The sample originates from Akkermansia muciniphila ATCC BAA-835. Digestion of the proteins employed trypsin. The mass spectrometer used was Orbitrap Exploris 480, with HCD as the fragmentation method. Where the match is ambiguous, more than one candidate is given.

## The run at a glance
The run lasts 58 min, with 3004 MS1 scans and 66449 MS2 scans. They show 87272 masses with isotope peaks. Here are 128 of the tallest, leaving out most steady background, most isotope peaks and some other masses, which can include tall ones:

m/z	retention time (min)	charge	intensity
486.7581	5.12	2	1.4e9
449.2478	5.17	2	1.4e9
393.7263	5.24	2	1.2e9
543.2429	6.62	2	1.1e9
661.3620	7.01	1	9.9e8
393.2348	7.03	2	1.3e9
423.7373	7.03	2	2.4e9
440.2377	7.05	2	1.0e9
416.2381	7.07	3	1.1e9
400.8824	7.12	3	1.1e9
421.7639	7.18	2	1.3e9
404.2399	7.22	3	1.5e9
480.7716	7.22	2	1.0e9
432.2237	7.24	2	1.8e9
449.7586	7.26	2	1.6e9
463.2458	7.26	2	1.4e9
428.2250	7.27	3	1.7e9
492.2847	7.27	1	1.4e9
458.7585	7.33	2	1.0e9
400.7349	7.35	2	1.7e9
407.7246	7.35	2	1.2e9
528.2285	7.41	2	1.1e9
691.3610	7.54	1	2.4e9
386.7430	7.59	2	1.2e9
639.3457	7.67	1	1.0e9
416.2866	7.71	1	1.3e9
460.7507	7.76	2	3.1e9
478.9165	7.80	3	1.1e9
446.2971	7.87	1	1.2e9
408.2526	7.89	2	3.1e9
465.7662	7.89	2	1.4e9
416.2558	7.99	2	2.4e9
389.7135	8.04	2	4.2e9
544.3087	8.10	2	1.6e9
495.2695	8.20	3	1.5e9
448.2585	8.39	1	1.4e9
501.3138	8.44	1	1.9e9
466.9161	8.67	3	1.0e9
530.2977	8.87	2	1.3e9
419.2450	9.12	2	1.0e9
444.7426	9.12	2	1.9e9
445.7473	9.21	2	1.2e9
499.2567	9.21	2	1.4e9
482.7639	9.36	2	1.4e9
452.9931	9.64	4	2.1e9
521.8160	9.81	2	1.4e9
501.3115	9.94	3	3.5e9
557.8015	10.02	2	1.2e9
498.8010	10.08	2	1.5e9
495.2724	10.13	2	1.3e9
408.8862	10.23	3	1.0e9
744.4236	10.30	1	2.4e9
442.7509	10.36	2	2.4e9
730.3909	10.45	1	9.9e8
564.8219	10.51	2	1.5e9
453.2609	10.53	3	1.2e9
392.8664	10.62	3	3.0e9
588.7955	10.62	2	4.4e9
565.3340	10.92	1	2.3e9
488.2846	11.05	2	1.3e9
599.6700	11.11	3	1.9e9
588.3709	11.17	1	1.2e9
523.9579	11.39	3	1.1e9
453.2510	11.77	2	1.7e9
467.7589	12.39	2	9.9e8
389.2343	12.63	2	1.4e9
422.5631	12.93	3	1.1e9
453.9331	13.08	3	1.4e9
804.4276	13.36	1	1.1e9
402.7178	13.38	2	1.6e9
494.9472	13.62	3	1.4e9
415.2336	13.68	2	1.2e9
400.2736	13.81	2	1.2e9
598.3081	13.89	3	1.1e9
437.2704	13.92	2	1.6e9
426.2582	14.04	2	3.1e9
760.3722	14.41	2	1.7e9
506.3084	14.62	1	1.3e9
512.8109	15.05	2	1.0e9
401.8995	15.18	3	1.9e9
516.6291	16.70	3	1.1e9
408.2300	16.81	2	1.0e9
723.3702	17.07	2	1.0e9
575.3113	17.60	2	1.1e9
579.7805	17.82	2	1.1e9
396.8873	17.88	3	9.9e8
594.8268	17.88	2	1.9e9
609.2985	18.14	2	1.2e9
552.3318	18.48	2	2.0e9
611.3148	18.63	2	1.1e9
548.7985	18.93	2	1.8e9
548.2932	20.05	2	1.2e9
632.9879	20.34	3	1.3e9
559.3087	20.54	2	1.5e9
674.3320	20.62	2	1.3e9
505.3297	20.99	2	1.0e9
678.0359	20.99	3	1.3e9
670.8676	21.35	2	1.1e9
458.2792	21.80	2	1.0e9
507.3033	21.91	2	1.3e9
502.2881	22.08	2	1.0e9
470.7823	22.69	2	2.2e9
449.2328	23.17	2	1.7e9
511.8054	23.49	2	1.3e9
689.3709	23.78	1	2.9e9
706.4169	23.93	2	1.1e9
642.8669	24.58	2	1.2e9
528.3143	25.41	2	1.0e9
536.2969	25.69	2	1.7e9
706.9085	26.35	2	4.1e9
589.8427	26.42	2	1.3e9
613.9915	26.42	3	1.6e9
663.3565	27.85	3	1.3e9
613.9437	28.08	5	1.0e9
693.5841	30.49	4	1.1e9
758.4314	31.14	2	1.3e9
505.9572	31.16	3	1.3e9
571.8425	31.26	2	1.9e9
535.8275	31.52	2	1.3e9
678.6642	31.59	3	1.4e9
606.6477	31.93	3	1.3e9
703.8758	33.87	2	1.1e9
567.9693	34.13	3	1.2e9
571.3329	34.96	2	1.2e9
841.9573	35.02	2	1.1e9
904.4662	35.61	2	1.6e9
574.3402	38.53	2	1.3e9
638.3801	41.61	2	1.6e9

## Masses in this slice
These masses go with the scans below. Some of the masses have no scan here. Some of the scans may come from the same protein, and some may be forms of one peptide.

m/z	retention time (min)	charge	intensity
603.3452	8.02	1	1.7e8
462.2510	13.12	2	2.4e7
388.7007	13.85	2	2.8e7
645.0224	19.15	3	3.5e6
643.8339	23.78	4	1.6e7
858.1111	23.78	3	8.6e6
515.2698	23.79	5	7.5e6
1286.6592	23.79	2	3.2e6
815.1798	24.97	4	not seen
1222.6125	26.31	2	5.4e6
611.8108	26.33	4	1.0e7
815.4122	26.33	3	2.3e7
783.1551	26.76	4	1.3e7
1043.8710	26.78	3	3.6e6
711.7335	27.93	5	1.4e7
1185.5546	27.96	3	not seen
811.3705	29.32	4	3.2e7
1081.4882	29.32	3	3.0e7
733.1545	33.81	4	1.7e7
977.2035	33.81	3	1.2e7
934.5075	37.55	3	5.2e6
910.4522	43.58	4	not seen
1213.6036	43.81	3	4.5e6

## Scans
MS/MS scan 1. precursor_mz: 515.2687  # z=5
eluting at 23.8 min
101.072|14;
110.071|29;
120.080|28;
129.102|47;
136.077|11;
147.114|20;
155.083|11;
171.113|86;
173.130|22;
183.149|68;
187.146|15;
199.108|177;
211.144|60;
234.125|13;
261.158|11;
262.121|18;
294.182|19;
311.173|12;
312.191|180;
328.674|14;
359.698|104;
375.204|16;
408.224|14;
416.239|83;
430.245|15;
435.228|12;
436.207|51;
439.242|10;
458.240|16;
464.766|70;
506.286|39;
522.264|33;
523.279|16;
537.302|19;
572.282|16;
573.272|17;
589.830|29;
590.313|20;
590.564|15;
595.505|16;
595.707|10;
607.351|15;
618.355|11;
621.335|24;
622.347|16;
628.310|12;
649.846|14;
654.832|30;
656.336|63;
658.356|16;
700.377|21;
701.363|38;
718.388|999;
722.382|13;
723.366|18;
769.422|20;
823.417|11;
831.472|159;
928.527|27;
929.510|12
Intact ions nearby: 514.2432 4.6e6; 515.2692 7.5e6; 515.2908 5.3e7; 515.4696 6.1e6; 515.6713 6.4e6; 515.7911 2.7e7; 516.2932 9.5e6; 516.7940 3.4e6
Fragment matches:
y(1) +K: 147.114
y(5): 607.351
y(6) +D: 722.382
y(7)++ +F: 435.228
y(12)++: 654.832
y(13)++ +H: 723.366
y(15)++ +TV: 823.417
b(6): 628.310
y(1)-H2O: 129.102
Q immonium: 101.072
H immonium: 110.071
F immonium: 120.080
Candidates:
1. VDGKNNVTVTVHPAVGDFDGFQKK	90%
From: Glycoside hydrolase family 31 (Amuc_1008, B2UQU9)
Probably mixed in: TPIPVNFNK (2+, m/z 515.29): b(2) 199.108, b(3) 312.191, y(3) 408.224, y(4) 522.264, y(5) 621.335, y(6) 718.388, b(7) 769.422, y(7) 831.472, y(8) 928.527

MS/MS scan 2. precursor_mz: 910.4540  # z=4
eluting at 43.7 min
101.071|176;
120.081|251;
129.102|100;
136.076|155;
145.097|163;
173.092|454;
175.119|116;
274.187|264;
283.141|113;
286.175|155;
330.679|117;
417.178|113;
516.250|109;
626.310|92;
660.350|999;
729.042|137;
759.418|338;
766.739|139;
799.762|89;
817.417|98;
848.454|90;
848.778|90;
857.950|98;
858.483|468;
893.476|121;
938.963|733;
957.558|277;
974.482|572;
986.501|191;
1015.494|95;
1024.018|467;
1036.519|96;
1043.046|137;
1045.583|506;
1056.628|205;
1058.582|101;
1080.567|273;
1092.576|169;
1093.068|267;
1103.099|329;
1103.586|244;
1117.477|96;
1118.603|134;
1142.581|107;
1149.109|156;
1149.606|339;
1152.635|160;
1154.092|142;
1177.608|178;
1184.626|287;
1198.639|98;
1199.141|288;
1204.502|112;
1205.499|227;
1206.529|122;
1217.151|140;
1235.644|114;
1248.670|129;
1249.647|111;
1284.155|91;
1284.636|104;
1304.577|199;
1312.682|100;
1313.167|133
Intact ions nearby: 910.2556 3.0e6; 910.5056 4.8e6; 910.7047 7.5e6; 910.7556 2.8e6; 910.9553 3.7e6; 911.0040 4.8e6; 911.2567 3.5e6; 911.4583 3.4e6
Fragment matches:
y(1) +R: 175.119
y(2) +V: 274.187
y(7): 817.417
y(16)++: 938.963
y(16)+++: 626.310
y(17)++ +A: 974.482
y(18)++ +V: 1024.018
y(19)++ +L: 1080.567
y(20)++ +F: 1154.092
y(22)++ +PY: 1284.155
b(2) +AT: 173.092
b(8): 1015.494
b(3)-H2O: 283.141
a(2): 145.097
Q immonium: 101.071
F immonium: 120.081
Y immonium: 136.076
Candidates:
1. ATQYQFLYGPYFLVAPVYQETRADKEGNDVR	90%
From: Glycoside hydrolase family 31 (Amuc_1008, B2UQU9)
Probably mixed in: ELCAVVSPEGMFDYMK (2+, m/z 909.92): b(4) 417.178, b(5) 516.250, y(9) 1117.477, y(10) 1204.502

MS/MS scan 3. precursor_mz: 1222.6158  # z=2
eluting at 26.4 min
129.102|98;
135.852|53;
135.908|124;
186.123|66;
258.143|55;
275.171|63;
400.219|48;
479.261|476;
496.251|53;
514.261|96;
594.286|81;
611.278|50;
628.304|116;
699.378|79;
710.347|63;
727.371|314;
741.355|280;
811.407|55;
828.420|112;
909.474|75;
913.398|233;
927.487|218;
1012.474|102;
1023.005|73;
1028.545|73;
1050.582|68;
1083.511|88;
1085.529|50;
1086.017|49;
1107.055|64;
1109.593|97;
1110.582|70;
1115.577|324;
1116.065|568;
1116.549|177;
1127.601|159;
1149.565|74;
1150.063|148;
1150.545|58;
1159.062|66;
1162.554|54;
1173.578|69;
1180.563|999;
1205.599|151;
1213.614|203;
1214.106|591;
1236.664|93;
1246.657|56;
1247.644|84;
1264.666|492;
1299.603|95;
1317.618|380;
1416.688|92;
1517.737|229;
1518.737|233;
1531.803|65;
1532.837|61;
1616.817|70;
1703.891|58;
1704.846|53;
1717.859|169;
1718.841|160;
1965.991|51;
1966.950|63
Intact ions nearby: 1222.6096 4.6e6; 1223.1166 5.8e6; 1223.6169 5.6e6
Compared with scan 1, the neutral mass is about 128.09 Da lighter. Shared peaks include scan 1's b(6). Shifted by that mass: that scan's y(5) to 479.261 (y(4) here), y(6) to 594.286 (y(5) here).
Fragment matches:
y(2) +QK: 275.171
y(4) +GF: 479.261
y(5) +D: 594.286
y(6) +F: 741.355
y(8) +GD: 913.398
y(9) +V: 1012.474
y(10) +A: 1083.511
y(11) +P: 1180.563
y(12) +H: 1317.618
y(13) +V: 1416.688
y(14) +T: 1517.737
y(15) +V: 1616.817
y(16) +T: 1717.859
y(19)++ +NNV: 1023.005
y(21)++ +GK: 1115.577
b(4): 400.219
b(5) +N: 514.261
b(6) +N: 628.304
b(7) +V: 727.371
b(8) +T: 828.420
b(9) +V: 927.487
b(10) +T: 1028.545
b(11) +V: 1127.601
b(12) +H: 1264.666
b(21)++: 1085.529
b(22)++ +Q: 1149.565
y(1)-H2O: 129.102
y(2)-NH3: 258.143
y(11)-H2O: 1162.554
y(12)-H2O: 1299.603
y(21)-NH3++: 1107.055
b(5)-H2O: 496.251
b(6)-NH3: 611.278
b(7)-NH3: 710.347
b(9)-H2O: 909.474
b(11)-H2O: 1109.593
b(11)-NH3: 1110.582
b(12)-H2O: 1246.657
b(12)-NH3: 1247.644
a(7): 699.378
a(12): 1236.664
precursor-H2O++: 1213.614
precursor-NH3++: 1214.106
int(GK): 186.123
b(22)++ iso1: 1150.063
y(14) iso1: 1518.737
Candidates:
1. VDGKNNVTVTVHPAVGDFDGFQK	99%
From: Glycoside hydrolase family 31 (Amuc_1008, B2UQU9)

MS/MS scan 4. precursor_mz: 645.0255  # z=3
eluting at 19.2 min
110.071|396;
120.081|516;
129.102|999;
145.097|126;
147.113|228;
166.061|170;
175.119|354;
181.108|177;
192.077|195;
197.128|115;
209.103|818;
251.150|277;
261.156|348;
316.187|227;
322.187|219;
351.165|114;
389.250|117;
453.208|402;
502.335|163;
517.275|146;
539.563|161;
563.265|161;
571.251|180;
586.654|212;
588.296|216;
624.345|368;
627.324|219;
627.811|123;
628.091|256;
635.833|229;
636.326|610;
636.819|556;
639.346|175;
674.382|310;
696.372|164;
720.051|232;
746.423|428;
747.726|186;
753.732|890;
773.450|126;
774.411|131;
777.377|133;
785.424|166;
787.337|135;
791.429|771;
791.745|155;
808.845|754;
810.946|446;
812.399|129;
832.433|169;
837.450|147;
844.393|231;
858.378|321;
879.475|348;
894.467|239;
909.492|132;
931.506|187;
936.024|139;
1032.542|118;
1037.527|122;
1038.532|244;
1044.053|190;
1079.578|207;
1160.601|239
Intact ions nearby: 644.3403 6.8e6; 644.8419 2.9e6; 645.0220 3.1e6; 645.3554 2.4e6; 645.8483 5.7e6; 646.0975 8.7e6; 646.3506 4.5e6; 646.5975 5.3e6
Fragment matches:
y(1) +K: 147.113
y(8): 773.450
b(7): 832.433
b(8) +V: 931.506
b(9) +T: 1032.542
b(10) +Q: 1160.601
y(1)-H2O: 129.102
a(2): 145.097
precursor-NH3+++: 639.346
F immonium: 120.081
Candidates:
1. ATEFRINVTQKPSGVSAK	90%
From: Glycoside hydrolase family 31 (Amuc_1008, B2UQU9)

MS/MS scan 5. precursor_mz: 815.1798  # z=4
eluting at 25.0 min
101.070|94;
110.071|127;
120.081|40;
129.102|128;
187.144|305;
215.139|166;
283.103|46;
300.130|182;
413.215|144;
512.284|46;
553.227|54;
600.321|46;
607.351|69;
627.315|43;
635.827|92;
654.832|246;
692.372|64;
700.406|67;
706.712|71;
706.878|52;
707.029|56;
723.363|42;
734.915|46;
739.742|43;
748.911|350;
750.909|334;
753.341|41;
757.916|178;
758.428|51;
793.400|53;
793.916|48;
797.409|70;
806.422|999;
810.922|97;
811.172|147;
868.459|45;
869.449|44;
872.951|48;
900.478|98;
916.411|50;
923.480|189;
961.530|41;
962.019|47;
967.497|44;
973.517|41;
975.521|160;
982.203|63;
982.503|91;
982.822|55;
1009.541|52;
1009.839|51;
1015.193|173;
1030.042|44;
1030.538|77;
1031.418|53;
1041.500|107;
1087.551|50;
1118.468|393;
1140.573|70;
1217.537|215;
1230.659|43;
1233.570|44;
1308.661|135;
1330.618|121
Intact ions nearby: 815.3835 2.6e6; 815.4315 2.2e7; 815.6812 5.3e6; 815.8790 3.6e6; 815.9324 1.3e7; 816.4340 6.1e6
Against scan 1, the neutral mass is about 685.38 Da heavier. Shared peaks include that scan's y(5), y(12)++ and y(13)++.
Fragment matches:
y(5): 607.351
y(7) +FD: 869.449
y(9) +GD: 1041.500
y(10) +V: 1140.573
y(12) +PA: 1308.661
y(12)++: 654.832
y(13)++ +H: 723.363
y(16)++ +VTV: 872.951
y(17)++ +T: 923.480
y(19)++ +NV: 1030.042
y(28)+++: 1015.193
b(2) +TL: 215.139
b(8): 900.478
b(11)++ +GKN: 600.321
b(13)++ +NV: 706.878
b(18)++: 975.521
b(20)+++ +PA: 706.712
b(21)+++ +V: 739.742
y(1)-H2O: 129.102
a(2): 187.144
precursor-NH3++++: 810.922
Q immonium: 101.070
H immonium: 110.071
F immonium: 120.081
precursor-NH3++++ iso1: 811.172
y(19)++ iso1: 1030.538
Candidates:
1. TLVESRVDGKNNVTVTVHPAVGDFDGFQKK	90%
From: Glycoside hydrolase family 31 (Amuc_1008, B2UQU9)

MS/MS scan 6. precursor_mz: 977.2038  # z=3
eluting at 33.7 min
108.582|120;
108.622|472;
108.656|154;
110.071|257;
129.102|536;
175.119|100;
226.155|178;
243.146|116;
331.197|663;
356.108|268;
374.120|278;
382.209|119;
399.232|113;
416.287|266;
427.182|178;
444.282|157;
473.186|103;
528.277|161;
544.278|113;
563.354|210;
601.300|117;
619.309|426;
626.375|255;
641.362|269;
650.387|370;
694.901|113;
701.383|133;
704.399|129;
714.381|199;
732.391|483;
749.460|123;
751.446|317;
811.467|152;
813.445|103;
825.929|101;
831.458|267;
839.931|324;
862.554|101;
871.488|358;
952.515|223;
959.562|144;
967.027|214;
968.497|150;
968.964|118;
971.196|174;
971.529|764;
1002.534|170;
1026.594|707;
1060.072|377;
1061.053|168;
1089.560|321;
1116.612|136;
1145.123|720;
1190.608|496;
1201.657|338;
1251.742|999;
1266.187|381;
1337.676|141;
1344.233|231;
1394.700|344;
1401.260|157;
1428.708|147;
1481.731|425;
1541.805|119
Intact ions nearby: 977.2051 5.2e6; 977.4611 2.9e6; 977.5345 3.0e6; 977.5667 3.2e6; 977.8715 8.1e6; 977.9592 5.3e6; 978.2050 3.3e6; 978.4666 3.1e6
Fragment matches:
y(1) +R: 175.119
y(9): 1026.594
y(11) +PK: 1251.742
y(11)++: 626.375
y(12)++ +H: 694.901
y(13)++ +L: 751.446
y(17)++: 967.027
y(18)++ +W: 1060.072
y(19)++ +L: 1116.612
y(20)++ +G: 1145.123
y(21)++ +I: 1201.657
y(22)++ +E: 1266.187
y(24)++ +GV: 1344.233
y(25)++ +N: 1401.260
b(2) +KN: 243.146
b(4) +GV: 399.232
b(5) +E: 528.277
b(6) +I: 641.362
b(8) +GL: 811.467
b(13): 1428.708
b(14) +L: 1541.805
b(15)++ +H: 839.931
b(17)++ +PK: 952.515
b(4)-NH3: 382.209
precursor-H2O+++: 971.196
precursor-NH3+++: 971.529
int(PK): 226.155
H immonium: 110.071
Candidates:
1. KNGVEIGLWTQSDLHPKPEISALLQR	99%
From: Glycoside hydrolase family 31 (Amuc_1008, B2UQU9)

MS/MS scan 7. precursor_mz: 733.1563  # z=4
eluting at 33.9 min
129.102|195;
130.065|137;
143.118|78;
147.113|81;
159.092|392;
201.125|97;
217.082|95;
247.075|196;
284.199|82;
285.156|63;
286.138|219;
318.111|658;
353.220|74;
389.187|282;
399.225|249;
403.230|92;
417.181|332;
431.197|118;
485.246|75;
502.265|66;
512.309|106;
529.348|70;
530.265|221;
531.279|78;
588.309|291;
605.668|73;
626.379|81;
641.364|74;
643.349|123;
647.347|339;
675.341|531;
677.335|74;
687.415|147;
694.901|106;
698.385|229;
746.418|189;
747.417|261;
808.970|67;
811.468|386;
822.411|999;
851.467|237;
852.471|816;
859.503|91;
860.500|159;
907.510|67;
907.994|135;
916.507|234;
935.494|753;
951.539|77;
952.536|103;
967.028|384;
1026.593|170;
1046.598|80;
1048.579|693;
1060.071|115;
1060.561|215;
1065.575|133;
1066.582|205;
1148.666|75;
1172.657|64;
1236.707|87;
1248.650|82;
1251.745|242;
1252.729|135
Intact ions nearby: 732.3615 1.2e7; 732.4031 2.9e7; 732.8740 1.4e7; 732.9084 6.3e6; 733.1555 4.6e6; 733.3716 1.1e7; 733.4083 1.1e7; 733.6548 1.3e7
The same neutral mass as scan 6, in a different charge state and at about the same time. Recurring here: scan 6's b(6), b(8), y(9), y(11), y(11)++, y(12)++, y(17)++ and y(18)++.
Fragment matches:
y(4): 529.348
y(6) +SA: 687.415
y(9) +PEI: 1026.593
y(11) +PK: 1251.745
y(11)++: 626.379
y(12)++ +H: 694.901
y(14)++ +DL: 808.970
y(15)++ +S: 852.471
y(16)++ +Q: 916.507
y(17)++ +T: 967.028
y(18)++ +W: 1060.071
b(6): 641.364
b(7) +G: 698.385
b(8) +L: 811.468
y(16)-H2O++: 907.510
y(16)-NH3++: 907.994
int(IGL): 284.199
int(GVE): 286.138
int(GVEI): 399.225
W immonium: 159.092
Candidates:
1. KNGVEIGLWTQSDLHPKPEISALLQR	90%
From: Glycoside hydrolase family 31 (Amuc_1008, B2UQU9)
Probably mixed in: MDAVLLFSGQGAQK (2+, m/z 732.88): y(1) 147.113, b(2) 247.075, b(3) 318.111, y(4) 403.230, b(4) 417.181, b(5) 530.265, y(6) 588.309, b(6) 643.349, y(7) 675.341, y(8) 822.411, y(9) 935.494, y(10) 1048.579

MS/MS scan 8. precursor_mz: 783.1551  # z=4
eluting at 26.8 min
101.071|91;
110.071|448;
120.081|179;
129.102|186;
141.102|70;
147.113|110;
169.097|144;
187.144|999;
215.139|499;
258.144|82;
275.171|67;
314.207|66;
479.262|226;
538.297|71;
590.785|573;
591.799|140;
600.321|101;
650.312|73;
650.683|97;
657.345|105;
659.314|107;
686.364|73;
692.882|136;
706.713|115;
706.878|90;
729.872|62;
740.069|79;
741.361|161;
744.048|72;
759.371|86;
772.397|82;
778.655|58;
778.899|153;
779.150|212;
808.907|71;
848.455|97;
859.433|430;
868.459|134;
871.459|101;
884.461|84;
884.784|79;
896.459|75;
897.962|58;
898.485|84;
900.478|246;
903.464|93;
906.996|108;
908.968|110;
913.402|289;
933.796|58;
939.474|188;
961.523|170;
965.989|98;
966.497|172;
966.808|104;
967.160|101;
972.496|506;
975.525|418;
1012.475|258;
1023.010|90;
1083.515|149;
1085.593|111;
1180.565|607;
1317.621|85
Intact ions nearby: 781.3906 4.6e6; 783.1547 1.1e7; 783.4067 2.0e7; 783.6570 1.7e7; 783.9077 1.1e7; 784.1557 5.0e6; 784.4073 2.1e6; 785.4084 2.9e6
Relative to scan 5, this peptide measures about 128.10 Da lighter. Shared peaks include scan 5's b(2), b(8), b(11)++, b(13)++, b(18)++ and b(20)+++. Shifted by that mass: scan 5's y(5) to 479.262 (y(4) here), y(7) to 741.361 (y(6) here), y(9) to 913.402 (y(8) here), y(10) to 1012.475 (y(9) here), y(12) to 1180.565 (y(11) here).
Fragment matches:
y(1) +K: 147.113
y(2) +Q: 275.171
y(4) +GF: 479.262
y(6) +FD: 741.361
y(8) +GD: 913.402
y(9) +V: 1012.475
y(10) +A: 1083.515
y(11) +P: 1180.565
y(11)++: 590.785
y(12) +H: 1317.621
y(12)++: 659.314
y(14)++ +TV: 759.371
y(15)++ +V: 808.907
y(16)++ +T: 859.433
y(17)++ +V: 908.968
y(18)++ +N: 965.989
y(19)++ +N: 1023.010
y(21)+++ +GK: 744.048
y(25)+++: 896.459
y(26)+++ +E: 939.474
y(27)+++ +V: 972.496
b(2) +TL: 215.139
b(3) +V: 314.207
b(8): 900.478
b(10) +GK: 1085.593
b(11)++ +N: 600.321
b(12)++ +N: 657.345
b(13)++ +V: 706.878
b(15)+++ +TV: 538.297
b(17)++ +TV: 906.996
b(18)++ +H: 975.525
b(18)+++: 650.683
b(20)+++ +PA: 706.713
b(25)+++: 884.461
b(26)+++ +G: 903.464
y(1)-H2O: 129.102
y(2)-NH3: 258.144
y(12)-H2O++: 650.312
b(16)-H2O++: 848.455
b(17)-NH3++: 898.485
a(2): 187.144
precursor-H2O++++: 778.655
precursor-NH3++++: 778.899
int(PA-CO): 141.102
int(PA): 169.097
Q immonium: 101.071
H immonium: 110.071
F immonium: 120.081
precursor-NH3++++ iso1: 779.150
y(18)++ iso1: 966.497
Candidates:
1. TLVESRVDGKNNVTVTVHPAVGDFDGFQK	99%
From: Glycoside hydrolase family 31 (Amuc_1008, B2UQU9)

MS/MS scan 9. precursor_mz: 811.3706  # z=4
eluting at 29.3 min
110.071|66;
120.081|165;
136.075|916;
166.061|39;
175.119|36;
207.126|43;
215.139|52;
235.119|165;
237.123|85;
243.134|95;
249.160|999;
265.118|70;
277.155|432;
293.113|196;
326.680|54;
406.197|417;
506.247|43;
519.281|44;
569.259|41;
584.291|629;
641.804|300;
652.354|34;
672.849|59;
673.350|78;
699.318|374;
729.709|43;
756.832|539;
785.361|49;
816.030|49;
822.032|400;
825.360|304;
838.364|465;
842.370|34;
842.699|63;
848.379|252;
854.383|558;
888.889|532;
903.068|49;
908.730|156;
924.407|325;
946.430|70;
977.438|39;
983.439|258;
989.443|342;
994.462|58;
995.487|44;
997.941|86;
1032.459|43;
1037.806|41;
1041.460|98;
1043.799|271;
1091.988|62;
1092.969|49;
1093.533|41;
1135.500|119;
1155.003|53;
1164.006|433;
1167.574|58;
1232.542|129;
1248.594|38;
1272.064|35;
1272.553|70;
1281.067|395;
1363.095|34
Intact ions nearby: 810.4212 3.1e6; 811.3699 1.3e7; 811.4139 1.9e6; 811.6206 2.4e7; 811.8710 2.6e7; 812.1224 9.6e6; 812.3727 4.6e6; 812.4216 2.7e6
Fragment matches:
y(1) +R: 175.119
y(5): 652.354
y(5)++: 326.680
y(8)++ +TEE: 506.247
y(10) +GV: 1167.574
y(10)++: 584.291
y(11)++ +D: 641.804
y(12)++ +D: 699.318
y(13)++ +D: 756.832
y(14)++ +Y: 838.364
y(15)++ +T: 888.889
y(16)++ +A: 924.407
y(17)++ +F: 997.941
y(18)++ +S: 1041.460
y(19)++ +T: 1091.988
y(20)++ +S: 1135.500
y(21)++ +G: 1164.006
y(22)++ +H: 1232.542
y(22)+++: 822.032
y(23)++ +P: 1281.067
y(23)+++: 854.383
y(24)+++ +Y: 908.730
y(25)+++ +L: 946.430
y(26)+++ +E: 989.443
y(27)+++ +Y: 1043.799
b(2) +IY: 277.155
b(3) +E: 406.197
b(4) +L: 519.281
b(11): 1248.594
y(8)-NH3: 994.462
y(9)-NH3: 1093.533
y(18)-H2O++: 1032.459
y(21)-H2O++: 1155.003
y(23)-H2O++: 1272.064
y(23)-NH3++: 1272.553
a(2): 249.160
int(PH-CO): 207.126
int(EL-CO): 215.139
int(PH): 235.119
int(TY-CO): 237.123
int(EL): 243.134
int(TY): 265.118
int(YE): 293.113
int(YELY): 569.259
H immonium: 110.071
F immonium: 120.081
Y immonium: 136.075
Candidates:
1. IYELYPHGSTSFATYDDDGVTEEYRTGR	99%
From: Glycoside hydrolase family 31 (Amuc_1008, B2UQU9)

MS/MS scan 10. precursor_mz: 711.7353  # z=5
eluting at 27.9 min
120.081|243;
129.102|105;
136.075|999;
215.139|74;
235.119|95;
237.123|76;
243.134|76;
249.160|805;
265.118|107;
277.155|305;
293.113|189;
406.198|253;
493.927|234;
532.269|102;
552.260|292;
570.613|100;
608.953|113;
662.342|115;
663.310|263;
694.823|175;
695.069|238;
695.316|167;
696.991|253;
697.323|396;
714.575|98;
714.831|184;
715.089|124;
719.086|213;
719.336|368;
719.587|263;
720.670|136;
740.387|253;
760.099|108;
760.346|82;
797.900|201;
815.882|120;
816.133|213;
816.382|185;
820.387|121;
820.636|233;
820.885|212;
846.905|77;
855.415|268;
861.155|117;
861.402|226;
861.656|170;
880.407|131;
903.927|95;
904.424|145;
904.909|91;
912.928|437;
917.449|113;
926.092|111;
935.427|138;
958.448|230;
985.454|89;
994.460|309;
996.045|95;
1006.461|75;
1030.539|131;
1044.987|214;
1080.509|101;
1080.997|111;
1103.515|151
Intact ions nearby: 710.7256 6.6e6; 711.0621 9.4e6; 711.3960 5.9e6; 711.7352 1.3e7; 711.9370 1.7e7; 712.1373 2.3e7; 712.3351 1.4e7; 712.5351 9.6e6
Compared with scan 9, this peptide measures about 312.19 Da heavier. The peaks in common include scan 9's b(2) and b(3). Moved by the same mass, divided by the ion's charge: that scan's y(8)++ to 662.342 (y(11)++ here), y(10)++ to 740.387 (y(13)++ here), y(11)++ to 797.900 (y(14)++ here), y(12)++ to 855.415 (y(15)++ here), y(13)++ to 912.928 (y(16)++ here).
Fragment matches:
y(11)++: 662.342
y(13)++ +GV: 740.387
y(13)+++: 493.927
y(14)++ +D: 797.900
y(14)+++: 532.269
y(15)++ +D: 855.415
y(15)+++: 570.613
y(16)++ +D: 912.928
y(16)+++: 608.953
y(17)++ +Y: 994.460
y(17)+++: 663.310
y(18)++ +T: 1044.987
y(18)+++: 696.991
y(19)++ +A: 1080.509
y(19)+++: 720.670
y(23)+++: 861.402
y(24)+++ +G: 880.407
y(25)+++ +H: 926.092
y(26)+++ +P: 958.448
b(2) +IY: 277.155
b(3) +E: 406.198
y(15)-NH3++: 846.905
y(16)-H2O++: 903.927
y(17)-H2O++: 985.454
a(2): 249.160
int(EL-CO): 215.139
int(PH): 235.119
int(TY-CO): 237.123
int(EL): 243.134
int(TY): 265.118
int(YE): 293.113
F immonium: 120.081
Y immonium: 136.075
y(18)+++ iso1: 697.323
y(16)-H2O++ iso1: 904.424
Candidates:
1. IYELYPHGSTSFATYDDDGVTEEYRTGRGVR	90%
From: Glycoside hydrolase family 31 (Amuc_1008, B2UQU9)
Probably mixed in: IKWQTEMLPAGGTDAGAMQK (3+, m/z 711.69): y(10) 935.427, y(11) 1006.461, b(8) 1030.539, y(12) 1103.515

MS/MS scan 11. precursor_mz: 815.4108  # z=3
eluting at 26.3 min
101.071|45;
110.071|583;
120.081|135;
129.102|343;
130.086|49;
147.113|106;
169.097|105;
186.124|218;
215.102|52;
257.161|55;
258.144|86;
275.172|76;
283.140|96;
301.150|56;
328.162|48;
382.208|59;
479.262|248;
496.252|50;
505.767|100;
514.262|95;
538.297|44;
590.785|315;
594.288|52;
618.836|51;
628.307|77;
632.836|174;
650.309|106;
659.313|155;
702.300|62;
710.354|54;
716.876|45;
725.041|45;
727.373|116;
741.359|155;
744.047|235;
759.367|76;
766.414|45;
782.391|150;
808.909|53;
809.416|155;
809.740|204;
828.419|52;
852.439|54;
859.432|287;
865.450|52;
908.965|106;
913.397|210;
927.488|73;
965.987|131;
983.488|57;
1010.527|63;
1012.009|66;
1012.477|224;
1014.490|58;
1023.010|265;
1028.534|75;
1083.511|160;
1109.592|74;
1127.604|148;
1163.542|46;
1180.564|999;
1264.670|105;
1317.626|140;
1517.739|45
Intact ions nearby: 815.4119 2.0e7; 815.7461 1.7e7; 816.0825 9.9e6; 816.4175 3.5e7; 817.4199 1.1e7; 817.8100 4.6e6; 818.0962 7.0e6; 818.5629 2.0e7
The same neutral mass as scan 3, in a different charge state and at about the same time. The peaks in common include scan 3's y(6), y(8), y(9), y(10), y(11), y(12), y(14) and y(19)++.
Fragment matches:
y(1) +K: 147.113
y(2) +Q: 275.172
y(4) +GF: 479.262
y(5) +D: 594.288
y(6) +F: 741.359
y(8) +GD: 913.397
y(9) +V: 1012.477
y(10) +A: 1083.511
y(11) +P: 1180.564
y(11)++: 590.785
y(12) +H: 1317.626
y(12)++: 659.313
y(14) +TV: 1517.739
y(14)++: 759.367
y(15)++ +V: 808.909
y(16)++ +T: 859.432
y(17)++ +V: 908.965
y(18)++ +N: 965.987
y(19)++ +N: 1023.010
y(20)+++ +K: 725.041
y(21)+++ +G: 744.047
y(22)+++ +D: 782.391
b(2) +VD: 215.102
b(5) +GKN: 514.262
b(6) +N: 628.307
b(7) +V: 727.373
b(8) +T: 828.419
b(9) +V: 927.488
b(10) +T: 1028.534
b(11) +V: 1127.604
b(12) +H: 1264.670
b(12)++: 632.836
b(14)++ +PA: 716.876
b(15)++ +V: 766.414
b(17)++ +GD: 852.439
b(19)++ +FD: 983.488
y(1)-H2O: 129.102
y(1)-NH3: 130.086
y(2)-H2O: 257.161
y(2)-NH3: 258.144
y(11)-NH3: 1163.542
y(12)-H2O++: 650.309
y(19)-NH3++: 1014.490
b(4)-H2O: 382.208
b(5)-H2O: 496.252
b(7)-NH3: 710.354
b(10)-H2O: 1010.527
b(10)-H2O++: 505.767
b(11)-H2O: 1109.592
precursor-H2O+++: 809.416
precursor-NH3+++: 809.740
int(PA): 169.097
int(GK): 186.124
int(DGK): 301.150
int(NNV): 328.162
Q immonium: 101.071
H immonium: 110.071
F immonium: 120.081
Candidates:
1. VDGKNNVTVTVHPAVGDFDGFQK	99%
From: Glycoside hydrolase family 31 (Amuc_1008, B2UQU9)

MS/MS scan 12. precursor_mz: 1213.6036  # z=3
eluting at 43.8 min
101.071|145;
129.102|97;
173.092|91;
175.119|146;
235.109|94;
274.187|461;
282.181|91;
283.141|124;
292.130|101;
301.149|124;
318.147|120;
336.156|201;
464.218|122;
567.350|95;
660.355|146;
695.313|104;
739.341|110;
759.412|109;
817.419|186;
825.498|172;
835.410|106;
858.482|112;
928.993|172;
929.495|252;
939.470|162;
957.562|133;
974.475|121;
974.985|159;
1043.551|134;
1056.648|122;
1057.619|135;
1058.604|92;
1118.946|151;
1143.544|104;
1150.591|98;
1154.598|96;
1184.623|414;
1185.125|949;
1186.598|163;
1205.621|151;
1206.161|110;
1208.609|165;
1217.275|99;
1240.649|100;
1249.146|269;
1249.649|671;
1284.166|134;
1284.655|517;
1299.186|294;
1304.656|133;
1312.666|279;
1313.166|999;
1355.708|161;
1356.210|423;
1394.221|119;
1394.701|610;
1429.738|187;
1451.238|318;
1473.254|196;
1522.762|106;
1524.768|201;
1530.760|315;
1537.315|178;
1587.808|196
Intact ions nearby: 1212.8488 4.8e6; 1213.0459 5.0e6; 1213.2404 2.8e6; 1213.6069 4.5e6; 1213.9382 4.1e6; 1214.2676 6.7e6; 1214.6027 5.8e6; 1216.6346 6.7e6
The same neutral mass as scan 2, at another charge and at about the same time. The peaks in common include scan 2's b(2), y(1), y(2), y(7), y(17)++ and y(22)++.
Fragment matches:
y(1) +R: 175.119
y(2) +V: 274.187
y(7): 817.419
y(17)++: 974.475
y(22)++: 1284.166
y(23)++ +G: 1312.666
b(2) +AT: 173.092
b(3) +Q: 301.149
b(4) +Y: 464.218
b(6) +QF: 739.341
y(6)-H2O++: 336.156
b(3)-H2O: 283.141
b(7)-NH3: 835.410
Q immonium: 101.071
y(17)++ iso1: 974.985
Candidates:
1. ATQYQFLYGPYFLVAPVYQETRADKEGNDVR	90%
2. YATMLDSFNVEPSVLDAAYAAQRGGADSITLHVR	5%
The evidence is split between these peptides.
From: Glycoside hydrolase family 31 (Amuc_1008, B2UQU9)

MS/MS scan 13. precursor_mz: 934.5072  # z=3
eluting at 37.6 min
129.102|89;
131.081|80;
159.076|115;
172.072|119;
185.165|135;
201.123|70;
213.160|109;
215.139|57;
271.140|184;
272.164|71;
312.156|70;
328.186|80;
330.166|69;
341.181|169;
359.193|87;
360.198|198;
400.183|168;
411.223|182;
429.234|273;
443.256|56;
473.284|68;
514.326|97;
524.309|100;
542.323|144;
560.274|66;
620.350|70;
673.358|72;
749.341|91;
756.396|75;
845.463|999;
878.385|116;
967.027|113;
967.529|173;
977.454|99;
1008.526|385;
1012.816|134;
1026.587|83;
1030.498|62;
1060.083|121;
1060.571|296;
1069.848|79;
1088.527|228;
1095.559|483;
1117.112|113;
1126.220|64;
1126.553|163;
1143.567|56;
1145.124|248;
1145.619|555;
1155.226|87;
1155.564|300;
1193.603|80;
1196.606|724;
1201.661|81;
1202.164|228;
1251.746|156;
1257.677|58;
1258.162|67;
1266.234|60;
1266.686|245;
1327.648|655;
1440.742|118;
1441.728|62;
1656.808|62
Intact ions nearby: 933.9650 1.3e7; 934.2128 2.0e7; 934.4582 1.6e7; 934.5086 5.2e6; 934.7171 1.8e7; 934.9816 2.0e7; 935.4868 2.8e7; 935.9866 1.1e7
Against scan 6, the neutral mass is about 128.09 Da lighter. The peaks in common include that scan's y(9), y(11), y(17)++, y(18)++, y(20)++ and y(21)++. Moved by the same mass: that scan's b(4) to 271.140 (b(3) here), b(5) to 400.183 (b(4) here).
Fragment matches:
y(9): 1026.587
y(11) +PK: 1251.746
y(17)++: 967.027
y(18)++ +W: 1060.083
y(20)++ +GL: 1145.124
y(21)++ +I: 1201.661
b(2) +NG: 172.072
b(3) +V: 271.140
b(4) +E: 400.183
y(22)-NH3++: 1257.677
y(17)++ iso1: 967.529
y(20)++ iso1: 1145.619
y(21)++ iso1: 1202.164
Candidates:
1. NGVEIGLWTQSDLHPKPEISALLQR	90%
From: Glycoside hydrolase family 31 (Amuc_1008, B2UQU9)
Probably mixed in: IVDTLMTSYPQFIANR (2+, m/z 934.99): b(2) 213.160, b(3) 328.186, y(3) 360.198, b(4) 429.234, y(4) 473.284, y(5) 620.350, b(6) 673.358, y(7) 845.463, y(8) 1008.526, y(9) 1095.559, y(10) 1196.606, y(11) 1327.648, y(14) 1656.808

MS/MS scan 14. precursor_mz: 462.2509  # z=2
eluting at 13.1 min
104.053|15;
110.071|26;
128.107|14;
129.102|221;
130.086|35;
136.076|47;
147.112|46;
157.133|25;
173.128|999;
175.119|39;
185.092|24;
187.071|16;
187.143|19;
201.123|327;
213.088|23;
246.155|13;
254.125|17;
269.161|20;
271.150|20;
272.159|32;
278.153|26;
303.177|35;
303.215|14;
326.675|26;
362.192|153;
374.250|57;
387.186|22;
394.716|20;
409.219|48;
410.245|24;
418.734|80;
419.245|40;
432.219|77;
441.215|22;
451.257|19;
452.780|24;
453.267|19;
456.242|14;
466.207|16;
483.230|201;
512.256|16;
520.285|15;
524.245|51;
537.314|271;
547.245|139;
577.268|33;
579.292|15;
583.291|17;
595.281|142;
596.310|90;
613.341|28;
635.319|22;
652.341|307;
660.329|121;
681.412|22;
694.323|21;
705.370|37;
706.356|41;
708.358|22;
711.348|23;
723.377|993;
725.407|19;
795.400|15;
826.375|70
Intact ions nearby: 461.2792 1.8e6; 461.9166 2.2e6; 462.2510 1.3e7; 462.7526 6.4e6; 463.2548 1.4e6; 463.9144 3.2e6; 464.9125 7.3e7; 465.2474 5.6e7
Fragment matches:
y(1) +K: 147.112
y(2) +R: 303.215
y(3) +A: 374.250
y(4) +Y: 537.314
y(4)++: 269.161
y(5) +D: 652.341
y(5)++: 326.675
y(6) +A: 723.377
y(6)++: 362.192
y(7)++ +L: 418.734
b(2) +SL: 201.123
b(3) +A: 272.159
b(4) +D: 387.186
y(1)-H2O: 129.102
y(1)-NH3: 130.086
y(4)-NH3: 520.285
y(5)-NH3: 635.319
y(6)-H2O: 705.370
y(6)-NH3: 706.356
a(2): 173.128
int(AD): 187.071
Y immonium: 136.076
Candidates:
1. SLADYARK	99%
From: Glycoside hydrolase family 31 (Amuc_1008, B2UQU9)

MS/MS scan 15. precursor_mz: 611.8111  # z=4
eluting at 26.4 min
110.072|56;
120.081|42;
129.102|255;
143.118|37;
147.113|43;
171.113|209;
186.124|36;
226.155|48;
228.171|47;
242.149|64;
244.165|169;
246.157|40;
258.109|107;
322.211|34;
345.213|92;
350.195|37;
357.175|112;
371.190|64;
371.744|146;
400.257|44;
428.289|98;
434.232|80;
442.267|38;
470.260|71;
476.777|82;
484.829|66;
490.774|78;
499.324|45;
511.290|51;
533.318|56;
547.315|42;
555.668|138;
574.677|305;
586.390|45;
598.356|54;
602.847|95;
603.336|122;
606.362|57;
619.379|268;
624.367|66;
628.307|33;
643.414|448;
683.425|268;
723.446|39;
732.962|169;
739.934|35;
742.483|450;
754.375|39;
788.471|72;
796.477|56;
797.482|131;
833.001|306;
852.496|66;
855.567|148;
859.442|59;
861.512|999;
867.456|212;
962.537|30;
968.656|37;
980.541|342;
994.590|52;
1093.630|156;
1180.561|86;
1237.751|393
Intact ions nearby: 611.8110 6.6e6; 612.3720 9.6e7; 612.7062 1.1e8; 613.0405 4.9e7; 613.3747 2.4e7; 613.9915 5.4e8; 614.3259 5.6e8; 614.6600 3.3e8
Same neutral mass as scan 11, at another charge and at about the same time. Shared peaks include that scan's b(6), y(1), y(11) and y(16)++.
Fragment matches:
y(1) +K: 147.113
y(11): 1180.561
y(16)++: 859.442
b(6): 628.307
y(1)-H2O: 129.102
H immonium: 110.072
F immonium: 120.081
Candidates:
1. VDGKNNVTVTVHPAVGDFDGFQK	60%
2. something else	40%
From: Glycoside hydrolase family 31 (Amuc_1008, B2UQU9), if the peptide is right
Probably mixed in: IGAEVKPGDILVGKITPK (3+, m/z 612.37): b(2) 171.113, b(3) 242.149, y(2) 244.165, y(3) 345.213, b(4) 371.190, b(5) 470.260, y(5) 586.390, b(6) 598.356, y(6) 643.414, y(7) 742.483, y(8) 855.567, b(9) 867.456, y(9) 968.656, b(10) 980.541, b(11) 1093.630, y(12) 1237.751

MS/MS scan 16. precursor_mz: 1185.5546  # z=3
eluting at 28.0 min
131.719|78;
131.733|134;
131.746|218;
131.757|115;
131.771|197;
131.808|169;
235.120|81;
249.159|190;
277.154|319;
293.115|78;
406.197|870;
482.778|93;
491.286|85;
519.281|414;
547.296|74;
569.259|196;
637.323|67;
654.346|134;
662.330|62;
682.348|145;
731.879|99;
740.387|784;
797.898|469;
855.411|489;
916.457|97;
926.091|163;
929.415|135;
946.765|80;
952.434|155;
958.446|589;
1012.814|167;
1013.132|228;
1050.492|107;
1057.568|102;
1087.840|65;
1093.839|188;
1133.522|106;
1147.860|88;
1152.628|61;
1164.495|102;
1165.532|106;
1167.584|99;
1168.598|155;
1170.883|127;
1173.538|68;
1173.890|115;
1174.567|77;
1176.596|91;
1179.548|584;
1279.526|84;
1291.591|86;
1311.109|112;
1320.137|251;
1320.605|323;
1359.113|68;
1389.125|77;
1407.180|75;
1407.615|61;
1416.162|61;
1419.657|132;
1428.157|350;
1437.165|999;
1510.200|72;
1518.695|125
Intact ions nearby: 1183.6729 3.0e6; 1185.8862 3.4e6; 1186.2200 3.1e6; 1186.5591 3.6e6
The same neutral mass as scan 10, in a different charge state and at about the same time. Shared peaks include scan 10's b(2), b(3), y(13)++, y(14)++ and y(15)++.
Fragment matches:
y(8)++: 482.778
y(9)++ +E: 547.296
y(13)++: 740.387
y(14)++ +D: 797.898
y(15)++ +D: 855.411
y(23)++: 1291.591
y(26)++ +PHG: 1437.165
y(27)++ +Y: 1518.695
y(28)+++ +L: 1050.492
y(30)+++ +YE: 1147.860
b(2) +IY: 277.154
b(3) +E: 406.197
b(4) +L: 519.281
b(5) +Y: 682.348
b(7) +PH: 916.457
y(13)-NH3++: 731.879
y(24)-H2O++: 1311.109
y(26)-H2O++: 1428.157
a(2): 249.159
a(4): 491.286
a(5): 654.346
precursor-H2O+++: 1179.548
int(PH): 235.120
int(YE): 293.115
int(YELY): 569.259
Candidates:
1. IYELYPHGSTSFATYDDDGVTEEYRTGRGVR	90%
From: Glycoside hydrolase family 31 (Amuc_1008, B2UQU9)

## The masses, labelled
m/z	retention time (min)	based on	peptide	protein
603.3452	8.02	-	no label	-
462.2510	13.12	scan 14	SLADYARK	Glycoside hydrolase family 31 (B2UQU9)
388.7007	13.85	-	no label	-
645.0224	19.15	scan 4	ATEFRINVTQKPSGVSAK	Glycoside hydrolase family 31 (B2UQU9)
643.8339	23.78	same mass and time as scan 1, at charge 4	VDGKNNVTVTVHPAVGDFDGFQKK	Glycoside hydrolase family 31 (B2UQU9)
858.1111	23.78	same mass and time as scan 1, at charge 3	VDGKNNVTVTVHPAVGDFDGFQKK	Glycoside hydrolase family 31 (B2UQU9)
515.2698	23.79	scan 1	VDGKNNVTVTVHPAVGDFDGFQKK	Glycoside hydrolase family 31 (B2UQU9)
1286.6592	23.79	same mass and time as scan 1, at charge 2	VDGKNNVTVTVHPAVGDFDGFQKK	Glycoside hydrolase family 31 (B2UQU9)
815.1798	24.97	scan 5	TLVESRVDGKNNVTVTVHPAVGDFDGFQKK	Glycoside hydrolase family 31 (B2UQU9)
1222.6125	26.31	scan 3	VDGKNNVTVTVHPAVGDFDGFQK	Glycoside hydrolase family 31 (B2UQU9)
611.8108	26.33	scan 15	VDGKNNVTVTVHPAVGDFDGFQK (uncertain)	Glycoside hydrolase family 31 (B2UQU9), if the peptide is right
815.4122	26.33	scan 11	VDGKNNVTVTVHPAVGDFDGFQK	Glycoside hydrolase family 31 (B2UQU9)
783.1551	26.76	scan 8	TLVESRVDGKNNVTVTVHPAVGDFDGFQK	Glycoside hydrolase family 31 (B2UQU9)
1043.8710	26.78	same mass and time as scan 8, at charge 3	TLVESRVDGKNNVTVTVHPAVGDFDGFQK	Glycoside hydrolase family 31 (B2UQU9)
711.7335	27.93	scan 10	IYELYPHGSTSFATYDDDGVTEEYRTGRGVR	Glycoside hydrolase family 31 (B2UQU9)
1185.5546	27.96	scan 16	IYELYPHGSTSFATYDDDGVTEEYRTGRGVR	Glycoside hydrolase family 31 (B2UQU9)
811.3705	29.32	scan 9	IYELYPHGSTSFATYDDDGVTEEYRTGR	Glycoside hydrolase family 31 (B2UQU9)
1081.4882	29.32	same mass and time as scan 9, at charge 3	IYELYPHGSTSFATYDDDGVTEEYRTGR	Glycoside hydrolase family 31 (B2UQU9)
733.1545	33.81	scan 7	KNGVEIGLWTQSDLHPKPEISALLQR	Glycoside hydrolase family 31 (B2UQU9)
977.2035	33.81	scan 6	KNGVEIGLWTQSDLHPKPEISALLQR	Glycoside hydrolase family 31 (B2UQU9)
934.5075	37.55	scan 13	NGVEIGLWTQSDLHPKPEISALLQR	Glycoside hydrolase family 31 (B2UQU9)
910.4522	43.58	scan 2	ATQYQFLYGPYFLVAPVYQETRADKEGNDVR	Glycoside hydrolase family 31 (B2UQU9)
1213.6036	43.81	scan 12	ATQYQFLYGPYFLVAPVYQETRADKEGNDVR	Glycoside hydrolase family 31 (B2UQU9)

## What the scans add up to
- Scans 1, 2, 3, 4, 5, 6, 7, 8, 9, 10, 11, 12, 13, 14 and 16: 11 peptides of Glycoside hydrolase family 31 (Amuc_1008, B2UQU9). These scans cover residues 374-406, 599-629, 692-752 and 754-771 of its 1311 residues. Scan 15 may belong here too.